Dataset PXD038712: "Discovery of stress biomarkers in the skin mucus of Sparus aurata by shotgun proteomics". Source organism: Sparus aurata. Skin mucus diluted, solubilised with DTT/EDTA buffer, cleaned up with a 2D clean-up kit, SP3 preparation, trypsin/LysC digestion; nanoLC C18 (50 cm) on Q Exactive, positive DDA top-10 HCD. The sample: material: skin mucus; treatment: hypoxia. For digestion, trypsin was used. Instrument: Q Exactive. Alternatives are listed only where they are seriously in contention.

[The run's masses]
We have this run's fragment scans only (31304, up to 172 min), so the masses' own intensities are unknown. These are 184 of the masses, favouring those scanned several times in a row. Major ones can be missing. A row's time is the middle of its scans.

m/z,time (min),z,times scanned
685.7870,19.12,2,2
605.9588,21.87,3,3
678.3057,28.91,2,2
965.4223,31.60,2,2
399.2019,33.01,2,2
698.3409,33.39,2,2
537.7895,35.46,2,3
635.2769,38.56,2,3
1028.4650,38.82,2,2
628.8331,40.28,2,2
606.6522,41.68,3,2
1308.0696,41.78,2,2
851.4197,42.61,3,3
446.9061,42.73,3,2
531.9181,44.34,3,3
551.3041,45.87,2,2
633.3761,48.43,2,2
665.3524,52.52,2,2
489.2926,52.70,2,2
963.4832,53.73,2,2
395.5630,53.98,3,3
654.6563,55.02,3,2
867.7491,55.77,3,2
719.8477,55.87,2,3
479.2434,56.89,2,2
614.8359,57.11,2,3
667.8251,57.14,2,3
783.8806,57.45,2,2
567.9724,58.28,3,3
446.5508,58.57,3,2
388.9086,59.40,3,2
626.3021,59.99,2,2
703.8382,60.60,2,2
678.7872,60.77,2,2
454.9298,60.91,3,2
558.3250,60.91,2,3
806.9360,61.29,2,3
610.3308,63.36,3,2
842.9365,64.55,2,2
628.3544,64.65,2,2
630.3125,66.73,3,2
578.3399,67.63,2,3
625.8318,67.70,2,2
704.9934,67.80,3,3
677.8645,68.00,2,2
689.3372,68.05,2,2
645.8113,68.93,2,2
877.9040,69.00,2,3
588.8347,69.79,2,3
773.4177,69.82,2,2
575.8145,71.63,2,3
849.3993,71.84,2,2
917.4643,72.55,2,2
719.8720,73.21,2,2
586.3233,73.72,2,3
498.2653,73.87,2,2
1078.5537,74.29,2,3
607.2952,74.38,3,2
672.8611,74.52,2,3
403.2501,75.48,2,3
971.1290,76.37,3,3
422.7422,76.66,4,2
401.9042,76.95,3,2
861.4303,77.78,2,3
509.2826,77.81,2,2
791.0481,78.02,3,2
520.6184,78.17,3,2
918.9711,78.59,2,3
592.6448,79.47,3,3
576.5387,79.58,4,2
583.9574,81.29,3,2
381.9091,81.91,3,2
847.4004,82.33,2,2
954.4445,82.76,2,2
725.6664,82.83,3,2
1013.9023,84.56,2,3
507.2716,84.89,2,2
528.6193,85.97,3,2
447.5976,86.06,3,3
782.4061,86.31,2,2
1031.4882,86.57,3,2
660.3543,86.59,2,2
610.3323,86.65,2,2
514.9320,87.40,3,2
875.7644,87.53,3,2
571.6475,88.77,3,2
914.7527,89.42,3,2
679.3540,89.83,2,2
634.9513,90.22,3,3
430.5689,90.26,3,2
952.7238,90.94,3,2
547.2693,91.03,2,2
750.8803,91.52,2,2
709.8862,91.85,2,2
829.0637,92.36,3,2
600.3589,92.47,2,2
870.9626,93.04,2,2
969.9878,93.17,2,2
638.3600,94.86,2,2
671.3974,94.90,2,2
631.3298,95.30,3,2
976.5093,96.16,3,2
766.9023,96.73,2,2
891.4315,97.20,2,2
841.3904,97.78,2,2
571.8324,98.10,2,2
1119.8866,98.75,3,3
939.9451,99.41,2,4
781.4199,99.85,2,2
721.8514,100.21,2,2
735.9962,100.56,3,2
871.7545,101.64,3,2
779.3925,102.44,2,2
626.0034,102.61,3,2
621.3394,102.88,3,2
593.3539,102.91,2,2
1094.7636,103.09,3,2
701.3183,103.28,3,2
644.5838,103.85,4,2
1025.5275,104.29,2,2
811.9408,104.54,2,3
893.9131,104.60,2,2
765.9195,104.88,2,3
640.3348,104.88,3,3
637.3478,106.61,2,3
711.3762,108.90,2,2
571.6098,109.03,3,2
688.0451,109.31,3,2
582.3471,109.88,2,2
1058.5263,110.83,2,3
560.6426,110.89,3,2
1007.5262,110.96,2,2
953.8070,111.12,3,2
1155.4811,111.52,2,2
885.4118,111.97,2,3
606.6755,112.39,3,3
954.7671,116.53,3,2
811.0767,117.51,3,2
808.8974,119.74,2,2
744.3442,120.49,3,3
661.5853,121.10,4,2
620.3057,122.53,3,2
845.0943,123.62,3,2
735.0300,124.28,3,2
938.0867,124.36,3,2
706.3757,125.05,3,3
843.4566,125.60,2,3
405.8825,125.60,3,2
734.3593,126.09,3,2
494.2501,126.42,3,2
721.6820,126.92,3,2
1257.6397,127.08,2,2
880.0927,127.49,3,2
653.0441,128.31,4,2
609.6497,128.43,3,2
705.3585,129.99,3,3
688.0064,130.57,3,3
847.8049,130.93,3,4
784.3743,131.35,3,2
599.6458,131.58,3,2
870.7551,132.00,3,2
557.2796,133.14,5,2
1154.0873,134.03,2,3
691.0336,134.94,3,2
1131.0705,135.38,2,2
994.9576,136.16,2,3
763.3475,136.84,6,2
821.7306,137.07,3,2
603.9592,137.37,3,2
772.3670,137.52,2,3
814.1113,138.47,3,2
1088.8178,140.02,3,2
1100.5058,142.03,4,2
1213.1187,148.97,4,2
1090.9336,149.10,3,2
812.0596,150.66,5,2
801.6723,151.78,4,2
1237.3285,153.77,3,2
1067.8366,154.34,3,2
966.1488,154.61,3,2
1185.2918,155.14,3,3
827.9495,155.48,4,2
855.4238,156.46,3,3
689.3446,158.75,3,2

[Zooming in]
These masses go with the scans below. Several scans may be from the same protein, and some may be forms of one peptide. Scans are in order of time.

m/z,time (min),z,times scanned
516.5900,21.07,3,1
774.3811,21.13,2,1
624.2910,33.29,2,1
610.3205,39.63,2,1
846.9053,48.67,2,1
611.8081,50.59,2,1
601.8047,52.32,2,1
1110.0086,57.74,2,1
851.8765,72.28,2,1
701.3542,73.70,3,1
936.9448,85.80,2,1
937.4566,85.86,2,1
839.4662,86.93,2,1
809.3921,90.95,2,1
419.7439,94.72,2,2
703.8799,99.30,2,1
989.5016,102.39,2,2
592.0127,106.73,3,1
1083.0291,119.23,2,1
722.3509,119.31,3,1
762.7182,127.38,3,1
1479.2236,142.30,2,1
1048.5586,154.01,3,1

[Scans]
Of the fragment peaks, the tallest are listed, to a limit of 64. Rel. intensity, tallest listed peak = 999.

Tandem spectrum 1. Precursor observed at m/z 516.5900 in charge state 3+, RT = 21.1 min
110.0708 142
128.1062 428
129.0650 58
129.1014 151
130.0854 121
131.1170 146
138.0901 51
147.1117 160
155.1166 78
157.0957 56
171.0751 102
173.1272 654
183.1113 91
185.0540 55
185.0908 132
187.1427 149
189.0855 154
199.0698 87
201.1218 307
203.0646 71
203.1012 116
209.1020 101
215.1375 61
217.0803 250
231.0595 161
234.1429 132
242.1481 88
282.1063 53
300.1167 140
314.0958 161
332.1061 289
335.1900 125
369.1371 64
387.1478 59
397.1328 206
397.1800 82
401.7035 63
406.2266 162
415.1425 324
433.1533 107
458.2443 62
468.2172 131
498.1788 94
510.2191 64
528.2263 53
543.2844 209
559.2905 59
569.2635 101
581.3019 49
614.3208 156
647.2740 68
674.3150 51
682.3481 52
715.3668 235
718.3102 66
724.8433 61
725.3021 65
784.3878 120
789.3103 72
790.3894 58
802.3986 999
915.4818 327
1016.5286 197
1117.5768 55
Hits:
#1 VTDDTTISTAHATSK, very strong, 99%
Annotated peaks: immonium H = 110.0708, y1-H2O = 129.1014, y1-NH3 = 130.0854, y1 = 147.1117, internal-ST-H2O = 171.0751, a2 = 173.1272, b2-H2O = 183.1113, internal-TT-H2O = 185.0908, internal-TI-CO = 187.1427, internal-ST = 189.0855, internal-TD-H2O = 199.0698, b2 = 201.1218, internal-DD-CO = 203.0646, internal-TT = 203.1012, internal-AH = 209.1020, internal-TI = 215.1375, internal-TD = 217.0803, internal-DD = 231.0595, y2 = 234.1429, internal-TDD-H2O = 314.0958, internal-TDD = 332.1061, y3 = 335.1900, internal-STAH = 397.1800, y8++ = 401.7035, y4 = 406.2266, internal-TDDT = 433.1533, y9++ = 458.2443, y5 = 543.2844, y11++ = 559.2905, y6 = 614.3208, y13++ = 674.3150, y7 = 715.3668, y14++ = 724.8433, y8-H2O = 784.3878, y8 = 802.3986, y9 = 915.4818, y10 = 1016.5286, y11 = 1117.5768

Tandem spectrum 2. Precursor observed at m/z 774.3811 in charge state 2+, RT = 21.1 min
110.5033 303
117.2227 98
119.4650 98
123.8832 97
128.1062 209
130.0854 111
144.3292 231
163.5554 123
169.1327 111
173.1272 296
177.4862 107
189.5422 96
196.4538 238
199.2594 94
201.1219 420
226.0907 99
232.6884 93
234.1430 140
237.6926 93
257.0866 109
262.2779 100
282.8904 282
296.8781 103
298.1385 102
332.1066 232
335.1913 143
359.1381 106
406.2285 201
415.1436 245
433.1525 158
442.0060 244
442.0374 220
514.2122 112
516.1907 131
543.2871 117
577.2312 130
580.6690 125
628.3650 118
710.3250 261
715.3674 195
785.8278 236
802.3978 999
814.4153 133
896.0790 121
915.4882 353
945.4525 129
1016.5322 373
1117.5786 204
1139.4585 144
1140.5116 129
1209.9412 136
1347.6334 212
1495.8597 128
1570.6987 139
The same neutral mass as scan 1, in a different charge state and at about the same time. Recurring here: scan 1's y3, y4, y5, y7, y8, y9, y10 and y11.
Hits:
#1 VTDDTTISTAHATSK, very strong, 99%
Annotated peaks: y1-NH3 = 130.0854, a2 = 173.1272, b2 = 201.1219, y2 = 234.1430, b3-H2O = 298.1385, internal-TDD = 332.1066, y3 = 335.1913, y4 = 406.2285, internal-TDDT = 433.1525, b5-H2O = 514.2122, y5 = 543.2871, y7 = 715.3674, y8 = 802.3978, y9 = 915.4882, y10 = 1016.5322, y11 = 1117.5786, y13 = 1347.6334

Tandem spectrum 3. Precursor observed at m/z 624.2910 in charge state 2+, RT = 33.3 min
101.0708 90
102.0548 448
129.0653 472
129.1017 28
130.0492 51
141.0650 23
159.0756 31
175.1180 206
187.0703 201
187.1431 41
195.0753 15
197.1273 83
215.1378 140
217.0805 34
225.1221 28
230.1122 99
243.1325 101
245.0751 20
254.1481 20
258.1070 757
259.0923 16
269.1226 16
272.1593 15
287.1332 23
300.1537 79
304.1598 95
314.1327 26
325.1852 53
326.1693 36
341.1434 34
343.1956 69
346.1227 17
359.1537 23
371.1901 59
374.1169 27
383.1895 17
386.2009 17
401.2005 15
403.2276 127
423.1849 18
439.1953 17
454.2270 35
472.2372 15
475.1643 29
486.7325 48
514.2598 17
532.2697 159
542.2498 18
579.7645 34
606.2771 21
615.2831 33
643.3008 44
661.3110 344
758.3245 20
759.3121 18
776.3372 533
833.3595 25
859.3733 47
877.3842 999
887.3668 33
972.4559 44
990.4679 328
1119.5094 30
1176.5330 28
Hits:
#1 AGELTDEEVER, very strong, 99%
Annotated peaks: a2 = 101.0708, immonium E = 102.0548, b2 = 129.0653, internal-GE-CO = 159.0756, y1 = 175.1180, internal-GE = 187.0703, internal-LT-CO = 187.1431, internal-LT-H2O = 197.1273, internal-LT = 215.1378, internal-TD = 217.0805, internal-EL-H2O = 225.1221, a3 = 230.1122, internal-EL = 243.1325, internal-DE = 245.0751, b3 = 258.1070, internal-EE = 259.0923, y2-NH3 = 287.1332, internal-GEL = 300.1537, y2 = 304.1598, a4 = 343.1956, internal-TDE = 346.1227, b4 = 371.1901, internal-DEE = 374.1169, y3-NH3 = 386.2009, internal-GELT = 401.2005, y3 = 403.2276, y7++ = 439.1953, b5-H2O = 454.2270, b5 = 472.2372, internal-TDEE = 475.1643, y8-H2O++ = 486.7325, y4-H2O = 514.2598, y4 = 532.2697, y10-H2O++ = 579.7645, parent-H2O++ = 615.2831, y5-H2O = 643.3008, y5 = 661.3110, y6-H2O = 758.3245, y6-NH3 = 759.3121, y6 = 776.3372, y7-H2O = 859.3733, y7 = 877.3842, y8-H2O = 972.4559, y8 = 990.4679, y9 = 1119.5094, y10 = 1176.5330

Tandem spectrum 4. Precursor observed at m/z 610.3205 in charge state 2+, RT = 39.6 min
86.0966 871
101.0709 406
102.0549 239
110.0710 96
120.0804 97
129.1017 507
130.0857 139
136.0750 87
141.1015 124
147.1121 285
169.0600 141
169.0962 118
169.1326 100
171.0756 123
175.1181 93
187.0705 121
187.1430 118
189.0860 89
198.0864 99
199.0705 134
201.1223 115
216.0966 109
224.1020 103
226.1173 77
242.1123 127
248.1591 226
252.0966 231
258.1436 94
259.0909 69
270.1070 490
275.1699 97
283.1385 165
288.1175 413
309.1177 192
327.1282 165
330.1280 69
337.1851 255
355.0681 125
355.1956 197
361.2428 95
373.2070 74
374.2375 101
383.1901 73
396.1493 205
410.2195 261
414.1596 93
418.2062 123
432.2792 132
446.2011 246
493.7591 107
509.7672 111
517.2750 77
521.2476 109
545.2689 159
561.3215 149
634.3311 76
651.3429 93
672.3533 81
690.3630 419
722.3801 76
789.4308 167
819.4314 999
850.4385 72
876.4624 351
Hits:
#1 EGTIPANYVQK, very strong, 99%
Annotated peaks: immonium L/I = 86.0966, immonium Q = 101.0709, a1 = 102.0549, y1-H2O = 129.1017, y1-NH3 = 130.0857, immonium Y = 136.0750, y1 = 147.1121, b2-H2O = 169.0600, b2 = 187.0705, y2-NH3 = 258.1436, b3-H2O = 270.1070, y2 = 275.1699, internal-PAN = 283.1385, b3 = 288.1175, y3 = 374.2375, b4-H2O = 383.1901, y7++ = 410.2195, internal-PANY = 446.2011, internal-PANYV = 545.2689, y5 = 651.3429, y6 = 722.3801, y7 = 819.4314
Probable second peptide in the scan: ESQSVEEALTK [z=2] - y2 = 248.1591, y3 = 361.2428, y4 = 432.2792, y5 = 561.3215, y6 = 690.3630, y7 = 789.4308, y8 = 876.4624

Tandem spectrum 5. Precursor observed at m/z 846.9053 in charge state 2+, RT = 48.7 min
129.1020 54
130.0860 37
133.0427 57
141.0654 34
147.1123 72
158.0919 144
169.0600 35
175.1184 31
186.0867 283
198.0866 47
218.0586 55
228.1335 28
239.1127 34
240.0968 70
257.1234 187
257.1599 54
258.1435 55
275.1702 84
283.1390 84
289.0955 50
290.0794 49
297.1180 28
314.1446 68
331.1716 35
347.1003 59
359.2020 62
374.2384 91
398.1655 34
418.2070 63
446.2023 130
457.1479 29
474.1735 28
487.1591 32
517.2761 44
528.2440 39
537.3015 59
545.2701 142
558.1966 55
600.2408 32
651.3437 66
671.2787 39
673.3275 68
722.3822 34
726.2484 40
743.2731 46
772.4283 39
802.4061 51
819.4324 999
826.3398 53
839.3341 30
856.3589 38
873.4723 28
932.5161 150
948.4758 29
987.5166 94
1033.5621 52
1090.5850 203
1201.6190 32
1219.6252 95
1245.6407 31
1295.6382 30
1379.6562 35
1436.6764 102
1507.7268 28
Against scan 4, the neutral mass is about 473.17 Da heavier. Shared peaks include that scan's y1, y2, y3, y5, y6 and y7.
Hits:
#1 NAAGC(cam)EGTIPANYVQK, very strong, 99%
Annotated peaks: y1-H2O = 129.1020, y1-NH3 = 130.0860, immonium C(cam) = 133.0427, y1 = 147.1123, a2 = 158.0919, b2-NH3 = 169.0600, b2 = 186.0867, internal-GC(cam) = 218.0586, internal-VQ = 228.1335, b3-H2O = 239.1127, b3-NH3 = 240.0968, b3 = 257.1234, y2-H2O = 257.1599, y2-NH3 = 258.1435, y2 = 275.1702, internal-PAN = 283.1390, internal-AGC(cam) = 289.0955, internal-C(cam)E = 290.0794, b4-NH3 = 297.1180, b4 = 314.1446, internal-GC(cam)E = 347.1003, y3 = 374.2384, internal-PANY = 446.2023, b5-NH3 = 457.1479, b5 = 474.1735, y4 = 537.3015, internal-PANYV = 545.2701, y5 = 651.3437, internal-PANYVQ = 673.3275, y6 = 722.3822, b8-H2O = 743.2731, y7-NH3 = 802.4061, y7 = 819.4324, b9-H2O = 856.3589, y8 = 932.5161, y9 = 1033.5621, y10 = 1090.5850, y11-H2O = 1201.6190, y11 = 1219.6252, y12 = 1379.6562, y13 = 1436.6764, y14 = 1507.7268
Probable second peptide in the scan: TNSGSHGNAPANDESINTNSLVSPR [z=3] - y1 = 175.1184, y3 = 359.2020, y7 = 772.4283, b9 = 826.3398, y8 = 873.4723, y9 = 987.5166

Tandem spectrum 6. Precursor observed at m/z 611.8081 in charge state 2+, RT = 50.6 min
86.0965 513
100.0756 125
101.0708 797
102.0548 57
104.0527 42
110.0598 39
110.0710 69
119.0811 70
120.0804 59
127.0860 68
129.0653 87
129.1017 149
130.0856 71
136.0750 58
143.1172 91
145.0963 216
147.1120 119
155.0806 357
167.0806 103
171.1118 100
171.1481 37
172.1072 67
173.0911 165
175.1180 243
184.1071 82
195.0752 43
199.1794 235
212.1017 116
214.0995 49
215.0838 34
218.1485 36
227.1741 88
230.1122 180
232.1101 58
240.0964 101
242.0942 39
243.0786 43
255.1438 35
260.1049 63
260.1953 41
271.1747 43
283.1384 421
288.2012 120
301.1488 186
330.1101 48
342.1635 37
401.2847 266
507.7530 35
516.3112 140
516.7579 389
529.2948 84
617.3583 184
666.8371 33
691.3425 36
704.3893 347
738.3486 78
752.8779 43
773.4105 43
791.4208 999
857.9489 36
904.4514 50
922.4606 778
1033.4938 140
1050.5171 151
Hits:
#1 ATQMSSTDILR, very strong, 99%
Annotated peaks: immonium L/I = 86.0965, immonium Q = 101.0708, immonium M = 104.0527, a2 = 145.0963, b2-H2O = 155.0806, b2 = 173.0911, y1 = 175.1180, internal-IL-CO = 199.1794, internal-TQ-H2O = 212.1017, internal-IL = 227.1741, internal-TQ = 230.1122, internal-QM-CO = 232.1101, internal-QM = 260.1049, y2-NH3 = 271.1747, b3-H2O = 283.1384, y2 = 288.2012, b3 = 301.1488, y3 = 401.2847, y4 = 516.3112, y9-H2O++ = 516.7579, y5 = 617.3583, y6 = 704.3893, y7-H2O = 773.4105, y7 = 791.4208, y8-H2O = 904.4514, y8 = 922.4606, y9-NH3 = 1033.4938, y9 = 1050.5171

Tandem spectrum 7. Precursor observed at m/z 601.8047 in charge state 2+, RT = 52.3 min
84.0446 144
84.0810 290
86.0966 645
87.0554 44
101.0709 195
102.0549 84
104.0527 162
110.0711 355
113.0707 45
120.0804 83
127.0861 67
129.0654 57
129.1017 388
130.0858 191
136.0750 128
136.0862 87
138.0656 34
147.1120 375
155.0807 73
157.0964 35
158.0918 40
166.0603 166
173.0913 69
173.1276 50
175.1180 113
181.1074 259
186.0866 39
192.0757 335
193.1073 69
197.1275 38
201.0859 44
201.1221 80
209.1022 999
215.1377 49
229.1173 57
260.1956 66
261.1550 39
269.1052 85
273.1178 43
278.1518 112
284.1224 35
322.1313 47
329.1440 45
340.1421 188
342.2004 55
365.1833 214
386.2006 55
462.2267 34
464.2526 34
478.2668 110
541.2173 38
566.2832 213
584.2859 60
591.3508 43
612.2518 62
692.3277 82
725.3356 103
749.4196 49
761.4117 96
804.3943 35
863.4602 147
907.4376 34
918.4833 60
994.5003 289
Hits:
#1 AHMNSALLSMK, very strong, 99%
Annotated peaks: immonium K-NH3 = 84.0810, immonium L/I = 86.0966, immonium N = 87.0554, immonium M = 104.0527, immonium H = 110.0711, y1-H2O = 129.1017, y1-NH3 = 130.0858, y1 = 147.1120, internal-LS-CO = 173.1276, a2 = 181.1074, internal-LS = 201.1221, b2 = 209.1022, internal-HM = 269.1052, internal-NSA = 273.1178, y2 = 278.1518, b3-H2O = 322.1313, b3 = 340.1421, y3 = 365.1833, internal-NSAL = 386.2006, y4 = 478.2668, b5 = 541.2173, y10++ = 566.2832, y5 = 591.3508, b6 = 612.2518, b7 = 725.3356, y7 = 749.4196, y8 = 863.4602, b9-H2O = 907.4376, y9 = 994.5003

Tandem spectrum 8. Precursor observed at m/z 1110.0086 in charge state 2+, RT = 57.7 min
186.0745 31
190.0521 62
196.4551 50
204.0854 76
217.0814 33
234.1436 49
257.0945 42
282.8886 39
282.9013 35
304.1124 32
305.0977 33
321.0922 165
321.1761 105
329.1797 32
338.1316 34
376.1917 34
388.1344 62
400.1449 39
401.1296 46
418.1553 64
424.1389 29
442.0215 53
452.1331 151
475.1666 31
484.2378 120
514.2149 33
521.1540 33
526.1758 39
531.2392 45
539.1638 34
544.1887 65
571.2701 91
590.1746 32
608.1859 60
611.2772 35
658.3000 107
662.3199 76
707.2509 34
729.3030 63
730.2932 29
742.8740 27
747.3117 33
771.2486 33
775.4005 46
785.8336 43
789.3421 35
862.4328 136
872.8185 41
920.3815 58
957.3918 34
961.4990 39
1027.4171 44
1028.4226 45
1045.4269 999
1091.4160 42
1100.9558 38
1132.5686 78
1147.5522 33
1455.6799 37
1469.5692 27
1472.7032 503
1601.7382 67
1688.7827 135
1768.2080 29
Hits:
#1 SDTNLSEPNEGNVSLTNANSR, very strong, 99%
Annotated peaks: b3 = 304.1124, internal-TNL = 329.1797, y3 = 376.1917, b4-H2O = 400.1449, b4-NH3 = 401.1296, b4 = 418.1553, b5-NH3 = 514.2149, b5 = 531.2392, internal-PNEGNV = 611.2772, y6 = 662.3199, b7-H2O = 729.3030, b7-NH3 = 730.2932, b7 = 747.3117, y7 = 775.4005, y8 = 862.4328, y9 = 961.4990, y11 = 1132.5686, y14-NH3 = 1455.6799, y14 = 1472.7032, y15 = 1601.7382, y16 = 1688.7827

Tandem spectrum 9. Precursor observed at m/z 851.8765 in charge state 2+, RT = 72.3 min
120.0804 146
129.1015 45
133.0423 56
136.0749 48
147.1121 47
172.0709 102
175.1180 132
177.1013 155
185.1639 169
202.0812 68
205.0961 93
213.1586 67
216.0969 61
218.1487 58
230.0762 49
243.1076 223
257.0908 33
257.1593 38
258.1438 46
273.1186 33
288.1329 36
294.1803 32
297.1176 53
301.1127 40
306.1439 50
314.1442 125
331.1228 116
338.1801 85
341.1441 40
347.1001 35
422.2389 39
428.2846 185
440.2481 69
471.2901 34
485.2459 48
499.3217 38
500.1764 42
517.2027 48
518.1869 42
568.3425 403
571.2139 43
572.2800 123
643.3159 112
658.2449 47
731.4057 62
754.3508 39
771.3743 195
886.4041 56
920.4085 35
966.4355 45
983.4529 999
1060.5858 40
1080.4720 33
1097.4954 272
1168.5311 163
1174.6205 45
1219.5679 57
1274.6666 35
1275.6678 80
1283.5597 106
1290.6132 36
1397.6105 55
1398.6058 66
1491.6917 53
Hits: unknown
Part of the spectrum fits: NGAALTNSIQYPPVQK [z=2] - y1 = 147.1121, b2 = 172.0709, b3 = 243.1076, b4 = 314.1442, y4 = 471.2901, y5 = 568.3425, y6 = 731.4057, y11 = 1274.6666

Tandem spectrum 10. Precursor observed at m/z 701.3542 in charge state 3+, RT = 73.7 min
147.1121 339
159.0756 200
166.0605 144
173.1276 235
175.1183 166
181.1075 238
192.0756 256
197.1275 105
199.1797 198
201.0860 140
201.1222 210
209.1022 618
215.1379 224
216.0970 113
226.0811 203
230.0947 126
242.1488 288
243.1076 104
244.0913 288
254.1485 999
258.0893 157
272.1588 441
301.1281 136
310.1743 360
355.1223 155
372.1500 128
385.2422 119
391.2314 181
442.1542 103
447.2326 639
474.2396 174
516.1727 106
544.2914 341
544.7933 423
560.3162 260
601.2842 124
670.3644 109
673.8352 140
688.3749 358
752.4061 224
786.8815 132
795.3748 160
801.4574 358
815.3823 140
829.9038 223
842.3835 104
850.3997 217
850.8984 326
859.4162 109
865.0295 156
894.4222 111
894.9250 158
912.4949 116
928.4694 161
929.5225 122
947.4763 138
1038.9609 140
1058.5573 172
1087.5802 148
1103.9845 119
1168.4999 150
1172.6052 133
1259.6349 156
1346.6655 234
Hits:
#1 ASLLQNESSNEQLQIHYK, very strong, 99%
Annotated peaks: y1 = 147.1121, b2 = 159.0756, internal-SL-CO = 173.1276, internal-SL = 201.1222, internal-NE-CO = 216.0970, internal-NE-H2O = 226.0811, internal-LQ = 242.1488, internal-QN = 243.1076, internal-NE = 244.0913, b3-H2O = 254.1485, b3 = 272.1588, internal-HY = 301.1281, y2 = 310.1743, internal-QNE = 372.1500, b4 = 385.2422, y3 = 447.2326, y4 = 560.3162, y11++ = 673.8352, y5 = 688.3749, y13++ = 795.3748, y6 = 801.4574, y14-H2O++ = 850.3997, y14-NH3++ = 850.8984, y7-NH3 = 912.4949, y7 = 929.5225, y8 = 1058.5573, y9 = 1172.6052, y10 = 1259.6349, y11 = 1346.6655

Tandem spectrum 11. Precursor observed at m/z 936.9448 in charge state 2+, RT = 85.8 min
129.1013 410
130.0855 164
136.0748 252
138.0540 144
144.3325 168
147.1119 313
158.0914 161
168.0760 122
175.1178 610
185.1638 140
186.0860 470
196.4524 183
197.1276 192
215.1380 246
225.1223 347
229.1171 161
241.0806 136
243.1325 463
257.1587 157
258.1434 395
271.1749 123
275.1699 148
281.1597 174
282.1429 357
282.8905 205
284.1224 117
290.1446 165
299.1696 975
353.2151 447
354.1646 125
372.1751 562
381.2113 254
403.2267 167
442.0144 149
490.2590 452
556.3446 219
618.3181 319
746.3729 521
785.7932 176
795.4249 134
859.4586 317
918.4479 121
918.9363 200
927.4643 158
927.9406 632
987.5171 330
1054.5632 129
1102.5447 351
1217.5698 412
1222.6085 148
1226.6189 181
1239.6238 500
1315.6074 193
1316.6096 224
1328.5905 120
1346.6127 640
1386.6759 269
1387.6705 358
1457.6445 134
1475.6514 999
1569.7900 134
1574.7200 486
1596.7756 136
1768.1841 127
Hits:
#1 QGLVEEDDQLQQSLDR, strong, 90%
Annotated peaks: a2 = 158.0914, b2-H2O = 168.0760, y1 = 175.1178, b2 = 186.0860, internal-VE = 229.1171, a3 = 271.1749, b3-H2O = 281.1597, b3-NH3 = 282.1429, y2 = 290.1446, b3 = 299.1696, b4-NH3 = 381.2113, y3 = 403.2267, y4 = 490.2590, y5 = 618.3181, y6 = 746.3729, y7 = 859.4586, parent-H2O++ = 927.9406, y8 = 987.5171, y9 = 1102.5447, y10 = 1217.5698, y11-H2O = 1328.5905, y11 = 1346.6127, y12-H2O = 1457.6445, y12 = 1475.6514, y13 = 1574.7200
Probable second peptide in the scan: EIEIFPAERDDAPIQK [z=2] - y1 = 147.1119, b2 = 243.1325, y2 = 275.1699, b3 = 372.1751, y5 = 556.3446, y11 = 1239.6238, b11 = 1315.6074, b14 = 1596.7756

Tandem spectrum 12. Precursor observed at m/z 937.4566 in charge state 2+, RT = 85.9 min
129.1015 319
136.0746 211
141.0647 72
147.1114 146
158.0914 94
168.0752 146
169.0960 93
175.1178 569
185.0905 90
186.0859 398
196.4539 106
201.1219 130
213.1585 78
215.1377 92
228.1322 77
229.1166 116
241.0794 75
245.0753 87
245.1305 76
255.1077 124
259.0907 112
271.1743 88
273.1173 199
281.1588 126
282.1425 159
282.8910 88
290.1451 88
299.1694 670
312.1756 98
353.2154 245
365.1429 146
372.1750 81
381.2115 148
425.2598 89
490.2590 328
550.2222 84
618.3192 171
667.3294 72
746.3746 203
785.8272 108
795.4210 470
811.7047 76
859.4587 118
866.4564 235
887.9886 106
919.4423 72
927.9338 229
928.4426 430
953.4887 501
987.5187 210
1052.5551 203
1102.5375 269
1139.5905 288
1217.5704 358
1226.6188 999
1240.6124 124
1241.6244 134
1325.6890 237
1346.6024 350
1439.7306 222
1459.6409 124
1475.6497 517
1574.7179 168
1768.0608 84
Hits:
#1 QGLVEEDDQLQQSLDR isolated at M+1, very strong, 99%
Annotated peaks: a2 = 158.0914, b2-H2O = 168.0752, y1 = 175.1178, b2 = 186.0859, internal-SL = 201.1219, internal-LV = 213.1585, internal-VE = 229.1166, internal-EE-H2O = 241.0794, internal-ED = 245.0753, internal-EE = 259.0907, a3 = 271.1743, y2-NH3 = 273.1173, b3-H2O = 281.1588, b3-NH3 = 282.1425, y2 = 290.1451, b3 = 299.1694, b4-NH3 = 381.2115, y4 = 490.2590, y5 = 618.3192, y6 = 746.3746, y7 = 859.4587, parent-H2O++ = 927.9338, parent-H2O++ isotope = 928.4426, y8 = 987.5187, y9 = 1102.5375, y10 = 1217.5704, y11 = 1346.6024, y12 = 1475.6497, y13 = 1574.7179

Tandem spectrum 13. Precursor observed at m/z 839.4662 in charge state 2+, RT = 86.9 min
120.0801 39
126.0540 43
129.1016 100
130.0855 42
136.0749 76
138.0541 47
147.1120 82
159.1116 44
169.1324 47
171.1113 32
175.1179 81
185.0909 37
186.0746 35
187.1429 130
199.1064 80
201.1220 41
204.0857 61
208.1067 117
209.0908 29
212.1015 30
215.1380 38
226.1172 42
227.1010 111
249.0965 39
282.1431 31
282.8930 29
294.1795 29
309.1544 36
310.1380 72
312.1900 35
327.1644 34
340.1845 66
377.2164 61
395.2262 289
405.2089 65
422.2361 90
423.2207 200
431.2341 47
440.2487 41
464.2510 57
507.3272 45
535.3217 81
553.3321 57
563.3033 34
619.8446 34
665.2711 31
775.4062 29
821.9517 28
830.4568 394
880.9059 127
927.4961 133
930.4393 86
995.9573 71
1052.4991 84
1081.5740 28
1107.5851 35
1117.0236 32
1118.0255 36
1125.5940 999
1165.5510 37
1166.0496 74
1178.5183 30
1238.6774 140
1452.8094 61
Hits:
#1 QPTIIPTPNSNVAIGR, strong, 90%
Annotated peaks: internal-VA = 171.1113, y1 = 175.1179, internal-TI-CO = 187.1429, internal-PT = 199.1064, b2-H2O = 208.1067, b2-NH3 = 209.0908, internal-PN = 212.1015, internal-TI = 215.1380, b2 = 226.1172, internal-PTI-H2O = 294.1795, b3-H2O = 309.1544, b3-NH3 = 310.1380, internal-PTI = 312.1900, b3 = 327.1644, b4-H2O = 422.2361, b4-NH3 = 423.2207, b4 = 440.2487, y9++ = 464.2510, b5-H2O = 535.3217, b5 = 553.3321, y11++ = 563.3033, y12++ = 619.8446, y9 = 927.4961, y11-H2O = 1107.5851, y11 = 1125.5940, y12 = 1238.6774, y14 = 1452.8094

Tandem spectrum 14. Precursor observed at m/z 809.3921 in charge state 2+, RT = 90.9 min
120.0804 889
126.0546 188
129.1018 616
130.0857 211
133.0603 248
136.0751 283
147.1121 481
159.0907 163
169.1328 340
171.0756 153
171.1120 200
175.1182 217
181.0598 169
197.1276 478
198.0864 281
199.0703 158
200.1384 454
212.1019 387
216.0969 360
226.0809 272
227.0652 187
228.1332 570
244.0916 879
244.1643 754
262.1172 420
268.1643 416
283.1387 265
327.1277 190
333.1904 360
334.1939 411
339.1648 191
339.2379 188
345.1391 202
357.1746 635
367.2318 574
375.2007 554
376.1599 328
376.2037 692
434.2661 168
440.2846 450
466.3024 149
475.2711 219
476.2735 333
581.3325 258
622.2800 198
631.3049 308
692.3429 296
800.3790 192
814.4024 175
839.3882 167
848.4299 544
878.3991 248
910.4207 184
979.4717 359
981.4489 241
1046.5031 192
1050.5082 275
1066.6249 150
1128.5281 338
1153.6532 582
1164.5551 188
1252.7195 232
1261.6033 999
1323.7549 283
Hits:
#1 QDLPNAMGVSELTDK, very strong, 99%
Annotated peaks: y1-H2O = 129.1018, y1-NH3 = 130.0857, y1 = 147.1121, a2 = 216.0969, b2-H2O = 226.0809, b2-NH3 = 227.0652, b2 = 244.0916, internal-PNA = 283.1387, b3-H2O = 339.1648, b3 = 357.1746, y4 = 476.2735, b6-NH3 = 622.2800, y12++ = 631.3049, y6 = 692.3429, parent-H2O++ = 800.3790, y8 = 848.4299, y9 = 979.4717, y10 = 1050.5082, y11 = 1164.5551, y12 = 1261.6033
Probable second peptide in the scan: VPVAVSATAANVVPVPK [z=2] - b2 = 197.1276, y2 = 244.1643, b4 = 367.2318, y4 = 440.2846, b5 = 466.3024, y11 = 1066.6249, y12 = 1153.6532, y13 = 1252.7195, y14 = 1323.7549

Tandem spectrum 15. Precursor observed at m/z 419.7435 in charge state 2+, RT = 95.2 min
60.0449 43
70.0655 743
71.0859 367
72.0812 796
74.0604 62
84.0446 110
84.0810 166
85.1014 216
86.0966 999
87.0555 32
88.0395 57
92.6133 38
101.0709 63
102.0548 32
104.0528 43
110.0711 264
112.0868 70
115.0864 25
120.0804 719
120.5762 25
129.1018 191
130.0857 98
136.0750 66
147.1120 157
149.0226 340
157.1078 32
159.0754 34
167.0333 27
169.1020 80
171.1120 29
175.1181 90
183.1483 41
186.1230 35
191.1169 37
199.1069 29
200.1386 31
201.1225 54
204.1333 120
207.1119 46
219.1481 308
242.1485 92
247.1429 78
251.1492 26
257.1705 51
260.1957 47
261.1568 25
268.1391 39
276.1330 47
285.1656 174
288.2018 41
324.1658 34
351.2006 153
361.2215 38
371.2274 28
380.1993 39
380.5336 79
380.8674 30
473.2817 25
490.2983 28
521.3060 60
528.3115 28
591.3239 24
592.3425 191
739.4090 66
Hits:
#1 VFAGLFGK, very strong, 99%
Annotated peaks: immonium V = 72.0812, immonium K-NH3 = 84.0810, immonium L/I = 86.0966, immonium F = 120.0804, y1-H2O = 129.1018, y1-NH3 = 130.0857, y1 = 147.1120, internal-GL = 171.1120, y2-H2O = 186.1230, y2 = 204.1333, a2 = 219.1481, internal-AGL = 242.1485, b2 = 247.1429, y5++ = 261.1568, internal-FAG = 276.1330, y3 = 351.2006, y5 = 521.3060, y6 = 592.3425, y7 = 739.4090

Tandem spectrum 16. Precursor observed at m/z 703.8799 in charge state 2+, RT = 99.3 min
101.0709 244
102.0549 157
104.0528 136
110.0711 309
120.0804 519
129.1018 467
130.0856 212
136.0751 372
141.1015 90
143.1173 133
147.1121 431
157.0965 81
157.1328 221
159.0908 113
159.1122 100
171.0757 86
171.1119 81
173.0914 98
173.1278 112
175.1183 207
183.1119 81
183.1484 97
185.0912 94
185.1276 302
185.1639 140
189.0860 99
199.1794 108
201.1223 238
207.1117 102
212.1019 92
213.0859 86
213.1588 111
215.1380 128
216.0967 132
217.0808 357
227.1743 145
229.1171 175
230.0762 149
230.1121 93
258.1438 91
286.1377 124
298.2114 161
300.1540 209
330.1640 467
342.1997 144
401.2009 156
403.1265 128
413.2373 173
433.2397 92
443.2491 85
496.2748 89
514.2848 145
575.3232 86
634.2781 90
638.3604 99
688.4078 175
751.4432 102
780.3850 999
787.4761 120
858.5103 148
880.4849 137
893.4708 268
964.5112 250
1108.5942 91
Hits:
#1 TDLLALPSYSQAK, very strong, 99%
Annotated peaks: immonium Q = 101.0709, y1-H2O = 129.1018, y1-NH3 = 130.0856, immonium Y = 136.0751, y1 = 147.1121, a2 = 189.0860, y2-NH3 = 201.1223, b2 = 217.0808, internal-LLA = 298.2114, b3 = 330.1640, internal-DLL = 342.1997, internal-DLLA = 413.2373, y4 = 433.2397, b4 = 443.2491, b5-H2O = 496.2748, b5 = 514.2848, internal-PSYSQA = 634.2781, y7 = 780.3850, y8 = 893.4708, y9 = 964.5112

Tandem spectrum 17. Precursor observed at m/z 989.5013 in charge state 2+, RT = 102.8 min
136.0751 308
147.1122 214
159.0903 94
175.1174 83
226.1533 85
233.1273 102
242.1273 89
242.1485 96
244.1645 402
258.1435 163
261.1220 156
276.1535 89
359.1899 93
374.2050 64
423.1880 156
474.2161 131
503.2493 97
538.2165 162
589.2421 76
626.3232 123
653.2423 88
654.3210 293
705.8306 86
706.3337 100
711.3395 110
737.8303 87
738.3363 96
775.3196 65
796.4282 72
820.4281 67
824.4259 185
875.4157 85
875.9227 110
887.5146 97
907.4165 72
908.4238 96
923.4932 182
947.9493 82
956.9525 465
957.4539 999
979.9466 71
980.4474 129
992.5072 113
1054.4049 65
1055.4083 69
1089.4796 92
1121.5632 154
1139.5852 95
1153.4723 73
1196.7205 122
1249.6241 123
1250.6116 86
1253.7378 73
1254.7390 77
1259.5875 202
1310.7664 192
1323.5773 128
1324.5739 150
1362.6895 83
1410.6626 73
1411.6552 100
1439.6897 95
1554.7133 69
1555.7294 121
Hits:
#1 AVQDTTLQEATGSITVMGR, strong, 90%
#2 GSYNDMGGPVITTQVTIPK, very weak, 5%
Annotated peaks for the first candidate: y1 = 175.1174, y8 = 820.4281, y10 = 992.5072, y11 = 1121.5632, y12 = 1249.6241, y13 = 1362.6895

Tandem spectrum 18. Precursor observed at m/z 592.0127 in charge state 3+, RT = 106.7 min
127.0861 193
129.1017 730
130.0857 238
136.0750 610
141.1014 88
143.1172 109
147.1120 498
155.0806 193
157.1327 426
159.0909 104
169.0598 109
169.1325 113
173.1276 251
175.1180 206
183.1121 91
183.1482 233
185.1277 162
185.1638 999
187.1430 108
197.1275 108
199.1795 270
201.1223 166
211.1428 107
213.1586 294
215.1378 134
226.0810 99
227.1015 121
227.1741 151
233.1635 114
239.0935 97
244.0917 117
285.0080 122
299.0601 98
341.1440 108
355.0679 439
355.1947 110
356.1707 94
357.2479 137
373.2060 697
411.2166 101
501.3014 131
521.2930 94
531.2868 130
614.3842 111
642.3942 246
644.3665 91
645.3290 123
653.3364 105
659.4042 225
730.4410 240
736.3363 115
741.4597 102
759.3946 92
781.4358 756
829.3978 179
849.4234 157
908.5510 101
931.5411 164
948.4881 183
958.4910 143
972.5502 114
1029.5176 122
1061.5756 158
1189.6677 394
Hits:
#1 IVPFRGDYLVLKPEK, very strong, 99%
Annotated peaks: y1-H2O = 129.1017, y1-NH3 = 130.0857, immonium Y = 136.0750, y1 = 147.1120, a2 = 185.1638, b2 = 213.1586, y3-H2O = 355.1947, y3 = 373.2060, y4 = 501.3014, y13+++ = 521.2930, b9++ = 531.2868, y5 = 614.3842, internal-PFRGDY = 736.3363, y13++ = 781.4358, b8 = 948.4881, b9 = 1061.5756

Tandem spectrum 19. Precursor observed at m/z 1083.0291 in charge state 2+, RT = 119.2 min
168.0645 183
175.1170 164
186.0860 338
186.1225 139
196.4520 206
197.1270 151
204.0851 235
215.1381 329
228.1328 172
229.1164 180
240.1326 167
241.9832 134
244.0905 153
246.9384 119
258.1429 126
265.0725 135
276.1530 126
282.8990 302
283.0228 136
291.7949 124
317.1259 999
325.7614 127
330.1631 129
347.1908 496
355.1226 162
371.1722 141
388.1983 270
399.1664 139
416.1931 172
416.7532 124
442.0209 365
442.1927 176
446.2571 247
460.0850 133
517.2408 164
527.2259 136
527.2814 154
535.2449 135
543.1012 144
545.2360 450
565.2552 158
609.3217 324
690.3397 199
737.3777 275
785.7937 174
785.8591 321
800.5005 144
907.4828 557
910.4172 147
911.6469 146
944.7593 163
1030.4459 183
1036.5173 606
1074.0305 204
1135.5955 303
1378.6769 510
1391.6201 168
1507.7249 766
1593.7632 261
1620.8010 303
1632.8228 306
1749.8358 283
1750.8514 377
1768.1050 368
Hits:
#1 MGQVEIEDQVEGLQYVAEK, very strong, 99%
Annotated peaks: internal-GQ = 186.0860, internal-QV = 228.1328, internal-VE = 229.1164, internal-DQ = 244.0905, y2-H2O = 258.1429, y2 = 276.1530, b3 = 317.1259, y3-NH3 = 330.1631, y3 = 347.1908, a4 = 388.1983, b4-NH3 = 399.1664, b4 = 416.1931, y4 = 446.2571, a5 = 517.2408, b5-H2O = 527.2259, b5 = 545.2360, y5 = 609.3217, y6 = 737.3777, y8 = 907.4828, b9 = 1030.4459, y9 = 1036.5173, y10 = 1135.5955, y12 = 1378.6769, y13 = 1507.7249, y14 = 1620.8010, y15 = 1749.8358, y15 isotope = 1750.8514

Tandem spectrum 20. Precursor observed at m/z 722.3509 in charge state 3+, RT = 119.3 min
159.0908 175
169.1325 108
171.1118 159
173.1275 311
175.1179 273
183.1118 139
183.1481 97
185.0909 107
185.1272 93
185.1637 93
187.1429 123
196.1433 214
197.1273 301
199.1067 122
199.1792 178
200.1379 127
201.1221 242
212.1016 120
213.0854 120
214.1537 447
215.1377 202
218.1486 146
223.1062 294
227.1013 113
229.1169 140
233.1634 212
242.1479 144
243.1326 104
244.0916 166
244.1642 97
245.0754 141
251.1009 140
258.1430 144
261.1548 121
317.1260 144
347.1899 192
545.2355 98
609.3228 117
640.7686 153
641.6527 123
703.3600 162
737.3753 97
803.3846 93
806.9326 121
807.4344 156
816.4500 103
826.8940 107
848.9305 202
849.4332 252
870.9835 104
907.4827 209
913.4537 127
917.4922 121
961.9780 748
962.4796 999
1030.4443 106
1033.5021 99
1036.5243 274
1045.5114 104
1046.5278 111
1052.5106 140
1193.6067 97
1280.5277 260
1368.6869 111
Same neutral mass as scan 19, at another charge and at about the same time. The peaks in common include that scan's b3, b5, b9, y3, y5, y6, y8 and y9.
Hits:
#1 MGQVEIEDQVEGLQYVAEK, strong, 90%
Annotated peaks: y2-H2O = 258.1430, b3 = 317.1260, y3 = 347.1899, b5 = 545.2355, y5 = 609.3228, y6 = 737.3753, y8 = 907.4827, b9 = 1030.4443, y9 = 1036.5243

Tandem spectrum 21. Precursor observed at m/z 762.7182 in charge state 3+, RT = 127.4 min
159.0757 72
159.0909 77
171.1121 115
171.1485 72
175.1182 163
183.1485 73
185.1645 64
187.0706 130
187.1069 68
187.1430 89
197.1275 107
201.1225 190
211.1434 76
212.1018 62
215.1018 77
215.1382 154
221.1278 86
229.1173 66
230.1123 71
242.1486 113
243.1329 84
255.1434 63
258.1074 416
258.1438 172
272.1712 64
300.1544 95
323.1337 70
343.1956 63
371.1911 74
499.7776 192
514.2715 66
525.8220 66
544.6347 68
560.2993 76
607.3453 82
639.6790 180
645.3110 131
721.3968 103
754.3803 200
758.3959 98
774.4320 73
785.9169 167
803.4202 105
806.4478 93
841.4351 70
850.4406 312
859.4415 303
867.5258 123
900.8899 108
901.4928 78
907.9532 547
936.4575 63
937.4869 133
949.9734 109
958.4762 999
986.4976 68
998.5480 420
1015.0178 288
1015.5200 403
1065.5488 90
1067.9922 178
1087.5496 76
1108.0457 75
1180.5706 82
Compared with scan 3, the neutral mass is about 1038.57 Da heavier. Shared peaks include that scan's b3, b4 and y1. Moved by the same mass, divided by the ion's charge: that scan's y7++ to 958.4762 (y16++ here).
Hits:
#1 AGELTDEEVERVVTIMQNPR, very strong, 99%
Annotated peaks: internal-GE-CO = 159.0757, y1 = 175.1182, internal-GE = 187.0706, internal-LT-CO = 187.1430, internal-LT-H2O = 197.1275, internal-VT = 201.1225, internal-NP = 212.1018, internal-LT = 215.1382, internal-EV = 229.1173, a3 = 230.1123, internal-EL = 243.1329, y2-NH3 = 255.1434, b3 = 258.1074, y2 = 272.1712, internal-GEL = 300.1544, a4 = 343.1956, b4 = 371.1911, y4 = 514.2715, y10++ = 607.3453, y5 = 645.3110, y12++ = 721.3968, y6 = 758.3959, y13++ = 785.9169, y7-H2O = 841.4351, y14++ = 850.4406, y7 = 859.4415, y15++ = 907.9532, y16++ = 958.4762, y17++ = 1015.0178, y17++ isotope = 1015.5200, y19++ = 1108.0457

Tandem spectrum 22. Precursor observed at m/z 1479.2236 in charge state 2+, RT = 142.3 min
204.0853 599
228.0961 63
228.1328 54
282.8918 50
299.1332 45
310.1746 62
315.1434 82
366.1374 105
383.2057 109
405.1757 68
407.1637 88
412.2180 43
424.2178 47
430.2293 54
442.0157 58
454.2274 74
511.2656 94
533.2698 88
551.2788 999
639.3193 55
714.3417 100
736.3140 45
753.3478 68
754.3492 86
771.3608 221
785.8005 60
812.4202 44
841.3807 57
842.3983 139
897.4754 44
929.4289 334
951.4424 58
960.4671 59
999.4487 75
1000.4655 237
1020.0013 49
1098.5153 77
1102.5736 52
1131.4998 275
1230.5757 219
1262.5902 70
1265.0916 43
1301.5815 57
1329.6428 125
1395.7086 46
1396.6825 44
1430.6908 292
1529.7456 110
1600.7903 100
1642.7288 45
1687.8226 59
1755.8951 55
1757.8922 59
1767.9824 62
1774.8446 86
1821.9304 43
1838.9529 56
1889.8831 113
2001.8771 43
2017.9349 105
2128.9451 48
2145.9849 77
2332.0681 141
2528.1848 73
Hits:
#1 LASSAPVWQQDSSAVTVVMASAGYPGSYK, very strong, 99%
Annotated peaks: y2 = 310.1746, internal-WQ = 315.1434, internal-PVW = 383.2057, internal-YPGS = 405.1757, b5-H2O = 412.2180, b5 = 430.2293, y4 = 454.2274, internal-PVWQ = 511.2656, y5-H2O = 533.2698, y5 = 551.2788, internal-PVWQQ = 639.3193, y6 = 714.3417, y7-H2O = 753.3478, internal-PVWQQD = 754.3492, y7 = 771.3608, b8 = 812.4202, y8 = 842.3983, y9 = 929.4289, y10 = 1000.4655, y11 = 1131.4998, y12 = 1230.5757, y13 = 1329.6428, y14 = 1430.6908, y15 = 1529.7456, y16 = 1600.7903, y17 = 1687.8226, y18 = 1774.8446, y19 = 1889.8831, y20 = 2017.9349, y21-NH3 = 2128.9451, y21 = 2145.9849, y22 = 2332.0681, y24 = 2528.1848

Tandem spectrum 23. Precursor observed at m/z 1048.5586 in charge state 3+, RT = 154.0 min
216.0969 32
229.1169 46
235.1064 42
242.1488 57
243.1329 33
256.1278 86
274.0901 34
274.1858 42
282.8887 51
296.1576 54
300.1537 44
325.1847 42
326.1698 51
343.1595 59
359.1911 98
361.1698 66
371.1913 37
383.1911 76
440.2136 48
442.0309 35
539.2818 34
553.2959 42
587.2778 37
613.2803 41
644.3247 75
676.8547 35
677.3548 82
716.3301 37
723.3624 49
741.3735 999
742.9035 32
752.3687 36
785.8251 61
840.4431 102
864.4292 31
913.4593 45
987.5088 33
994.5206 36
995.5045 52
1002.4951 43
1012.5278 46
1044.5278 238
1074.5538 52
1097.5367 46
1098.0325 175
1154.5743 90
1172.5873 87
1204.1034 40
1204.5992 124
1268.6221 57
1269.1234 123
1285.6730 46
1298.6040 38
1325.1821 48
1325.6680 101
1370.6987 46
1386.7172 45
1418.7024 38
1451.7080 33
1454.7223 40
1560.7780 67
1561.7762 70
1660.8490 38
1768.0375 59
Hits:
#1 SSVSPDLNLVTVSALVSSTIQGFVPPTSPDK isolated at M+1, strong, 90%
Annotated peaks: internal-DL = 229.1169, internal-IQ = 242.1488, b3-H2O = 256.1278, internal-PPT = 296.1576, internal-PDL = 326.1698, b4-H2O = 343.1595, y3 = 359.1911, b4 = 361.1698, y7++ = 371.1913, internal-PPTS = 383.1911, b5-H2O = 440.2136, internal-PDLNL = 553.2959, y6 = 644.3247, y7-H2O = 723.3624, y7 = 741.3735, y8 = 840.4431, b9 = 913.4593, y9 = 987.5088, b10-H2O = 994.5206, b10-NH3 = 995.5045, b10 = 1012.5278, y10 = 1044.5278, y11-H2O = 1154.5743, y11 = 1172.5873, y12 = 1285.6730, b14 = 1370.6987, y13 = 1386.7172, y15 = 1560.7780, y15 isotope = 1561.7762

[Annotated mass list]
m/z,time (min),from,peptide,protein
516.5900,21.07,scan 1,VTDDTTISTAHATSK,Disks large homolog 1 (A0A671YPS3)
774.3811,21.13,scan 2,VTDDTTISTAHATSK,Disks large homolog 1 (A0A671YPS3)
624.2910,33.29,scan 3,AGELTDEEVER,RPS18
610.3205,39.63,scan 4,EGTIPANYVQK,CSK
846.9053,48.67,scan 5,NAAGC(cam)EGTIPANYVQK,CSK
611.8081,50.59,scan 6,ATQMSSTDILR,Metalloendopeptidase (A0A671UL10)
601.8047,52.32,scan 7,AHMNSALLSMK,CHMP3
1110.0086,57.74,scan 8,SDTNLSEPNEGNVSLTNANSR,DOCK2
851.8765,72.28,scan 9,unassigned,-
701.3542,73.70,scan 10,ASLLQNESSNEQLQIHYK,COPS4
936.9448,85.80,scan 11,QGLVEEDDQLQQSLDR,Disks large homolog 1 (A0A671YPS3)
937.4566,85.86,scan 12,QGLVEEDDQLQQSLDR isolated at M+1,Disks large homolog 1 (A0A671YPS3)
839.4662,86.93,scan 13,QPTIIPTPNSNVAIGR,Metalloendopeptidase (A0A671UL10)
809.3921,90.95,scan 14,QDLPNAMGVSELTDK,a variant or close relative of arf2a
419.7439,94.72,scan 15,VFAGLFGK,a variant or close relative of arf2a
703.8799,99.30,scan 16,TDLLALPSYSQAK,adar
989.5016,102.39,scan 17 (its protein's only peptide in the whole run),AVQDTTLQEATGSITVMGR,GNB3 (rests on one peptide)
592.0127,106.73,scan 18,IVPFRGDYLVLKPEK,L2HGDH
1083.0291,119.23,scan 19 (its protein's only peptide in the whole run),MGQVEIEDQVEGLQYVAEK,DPP9 (rests on one peptide)
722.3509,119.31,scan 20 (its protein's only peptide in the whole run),MGQVEIEDQVEGLQYVAEK,DPP9 (rests on one peptide)
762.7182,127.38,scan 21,AGELTDEEVERVVTIMQNPR,RPS18
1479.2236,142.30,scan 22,LASSAPVWQQDSSAVTVVMASAGYPGSYK,GART
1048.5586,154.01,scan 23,SSVSPDLNLVTVSALVSSTIQGFVPPTSPDK isolated at M+1,Disks large homolog 1 (A0A671YPS3)

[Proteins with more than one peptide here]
- Scans 1, 2, 11, 12 and 23: 3 peptides of Disks large homolog 1 (LOC115590749, A0A671YPS3). These scans cover residues 34-49, 244-274 and 285-299 of its 1107 residues.
- Scans 3 and 21: 2 peptides of Small ribosomal subunit protein uS13 (RPS18, A0A671TID1). These scans cover residues 83-102 of its 179 residues.
- Scans 4 and 5: 2 peptides of Tyrosine-protein kinase (CSK, A0A671WV05). These scans cover residues 59-74 of its 458 residues.
- Scans 6 and 13: 2 peptides of Metalloendopeptidase (LOC115580129, A0A671UL10). These scans cover residues 239-265 of its 319 residues.
- Scans 14 and 15: 2 peptides of ADP-ribosylation factor (arf2a, A0A671Y214) or of its close relatives.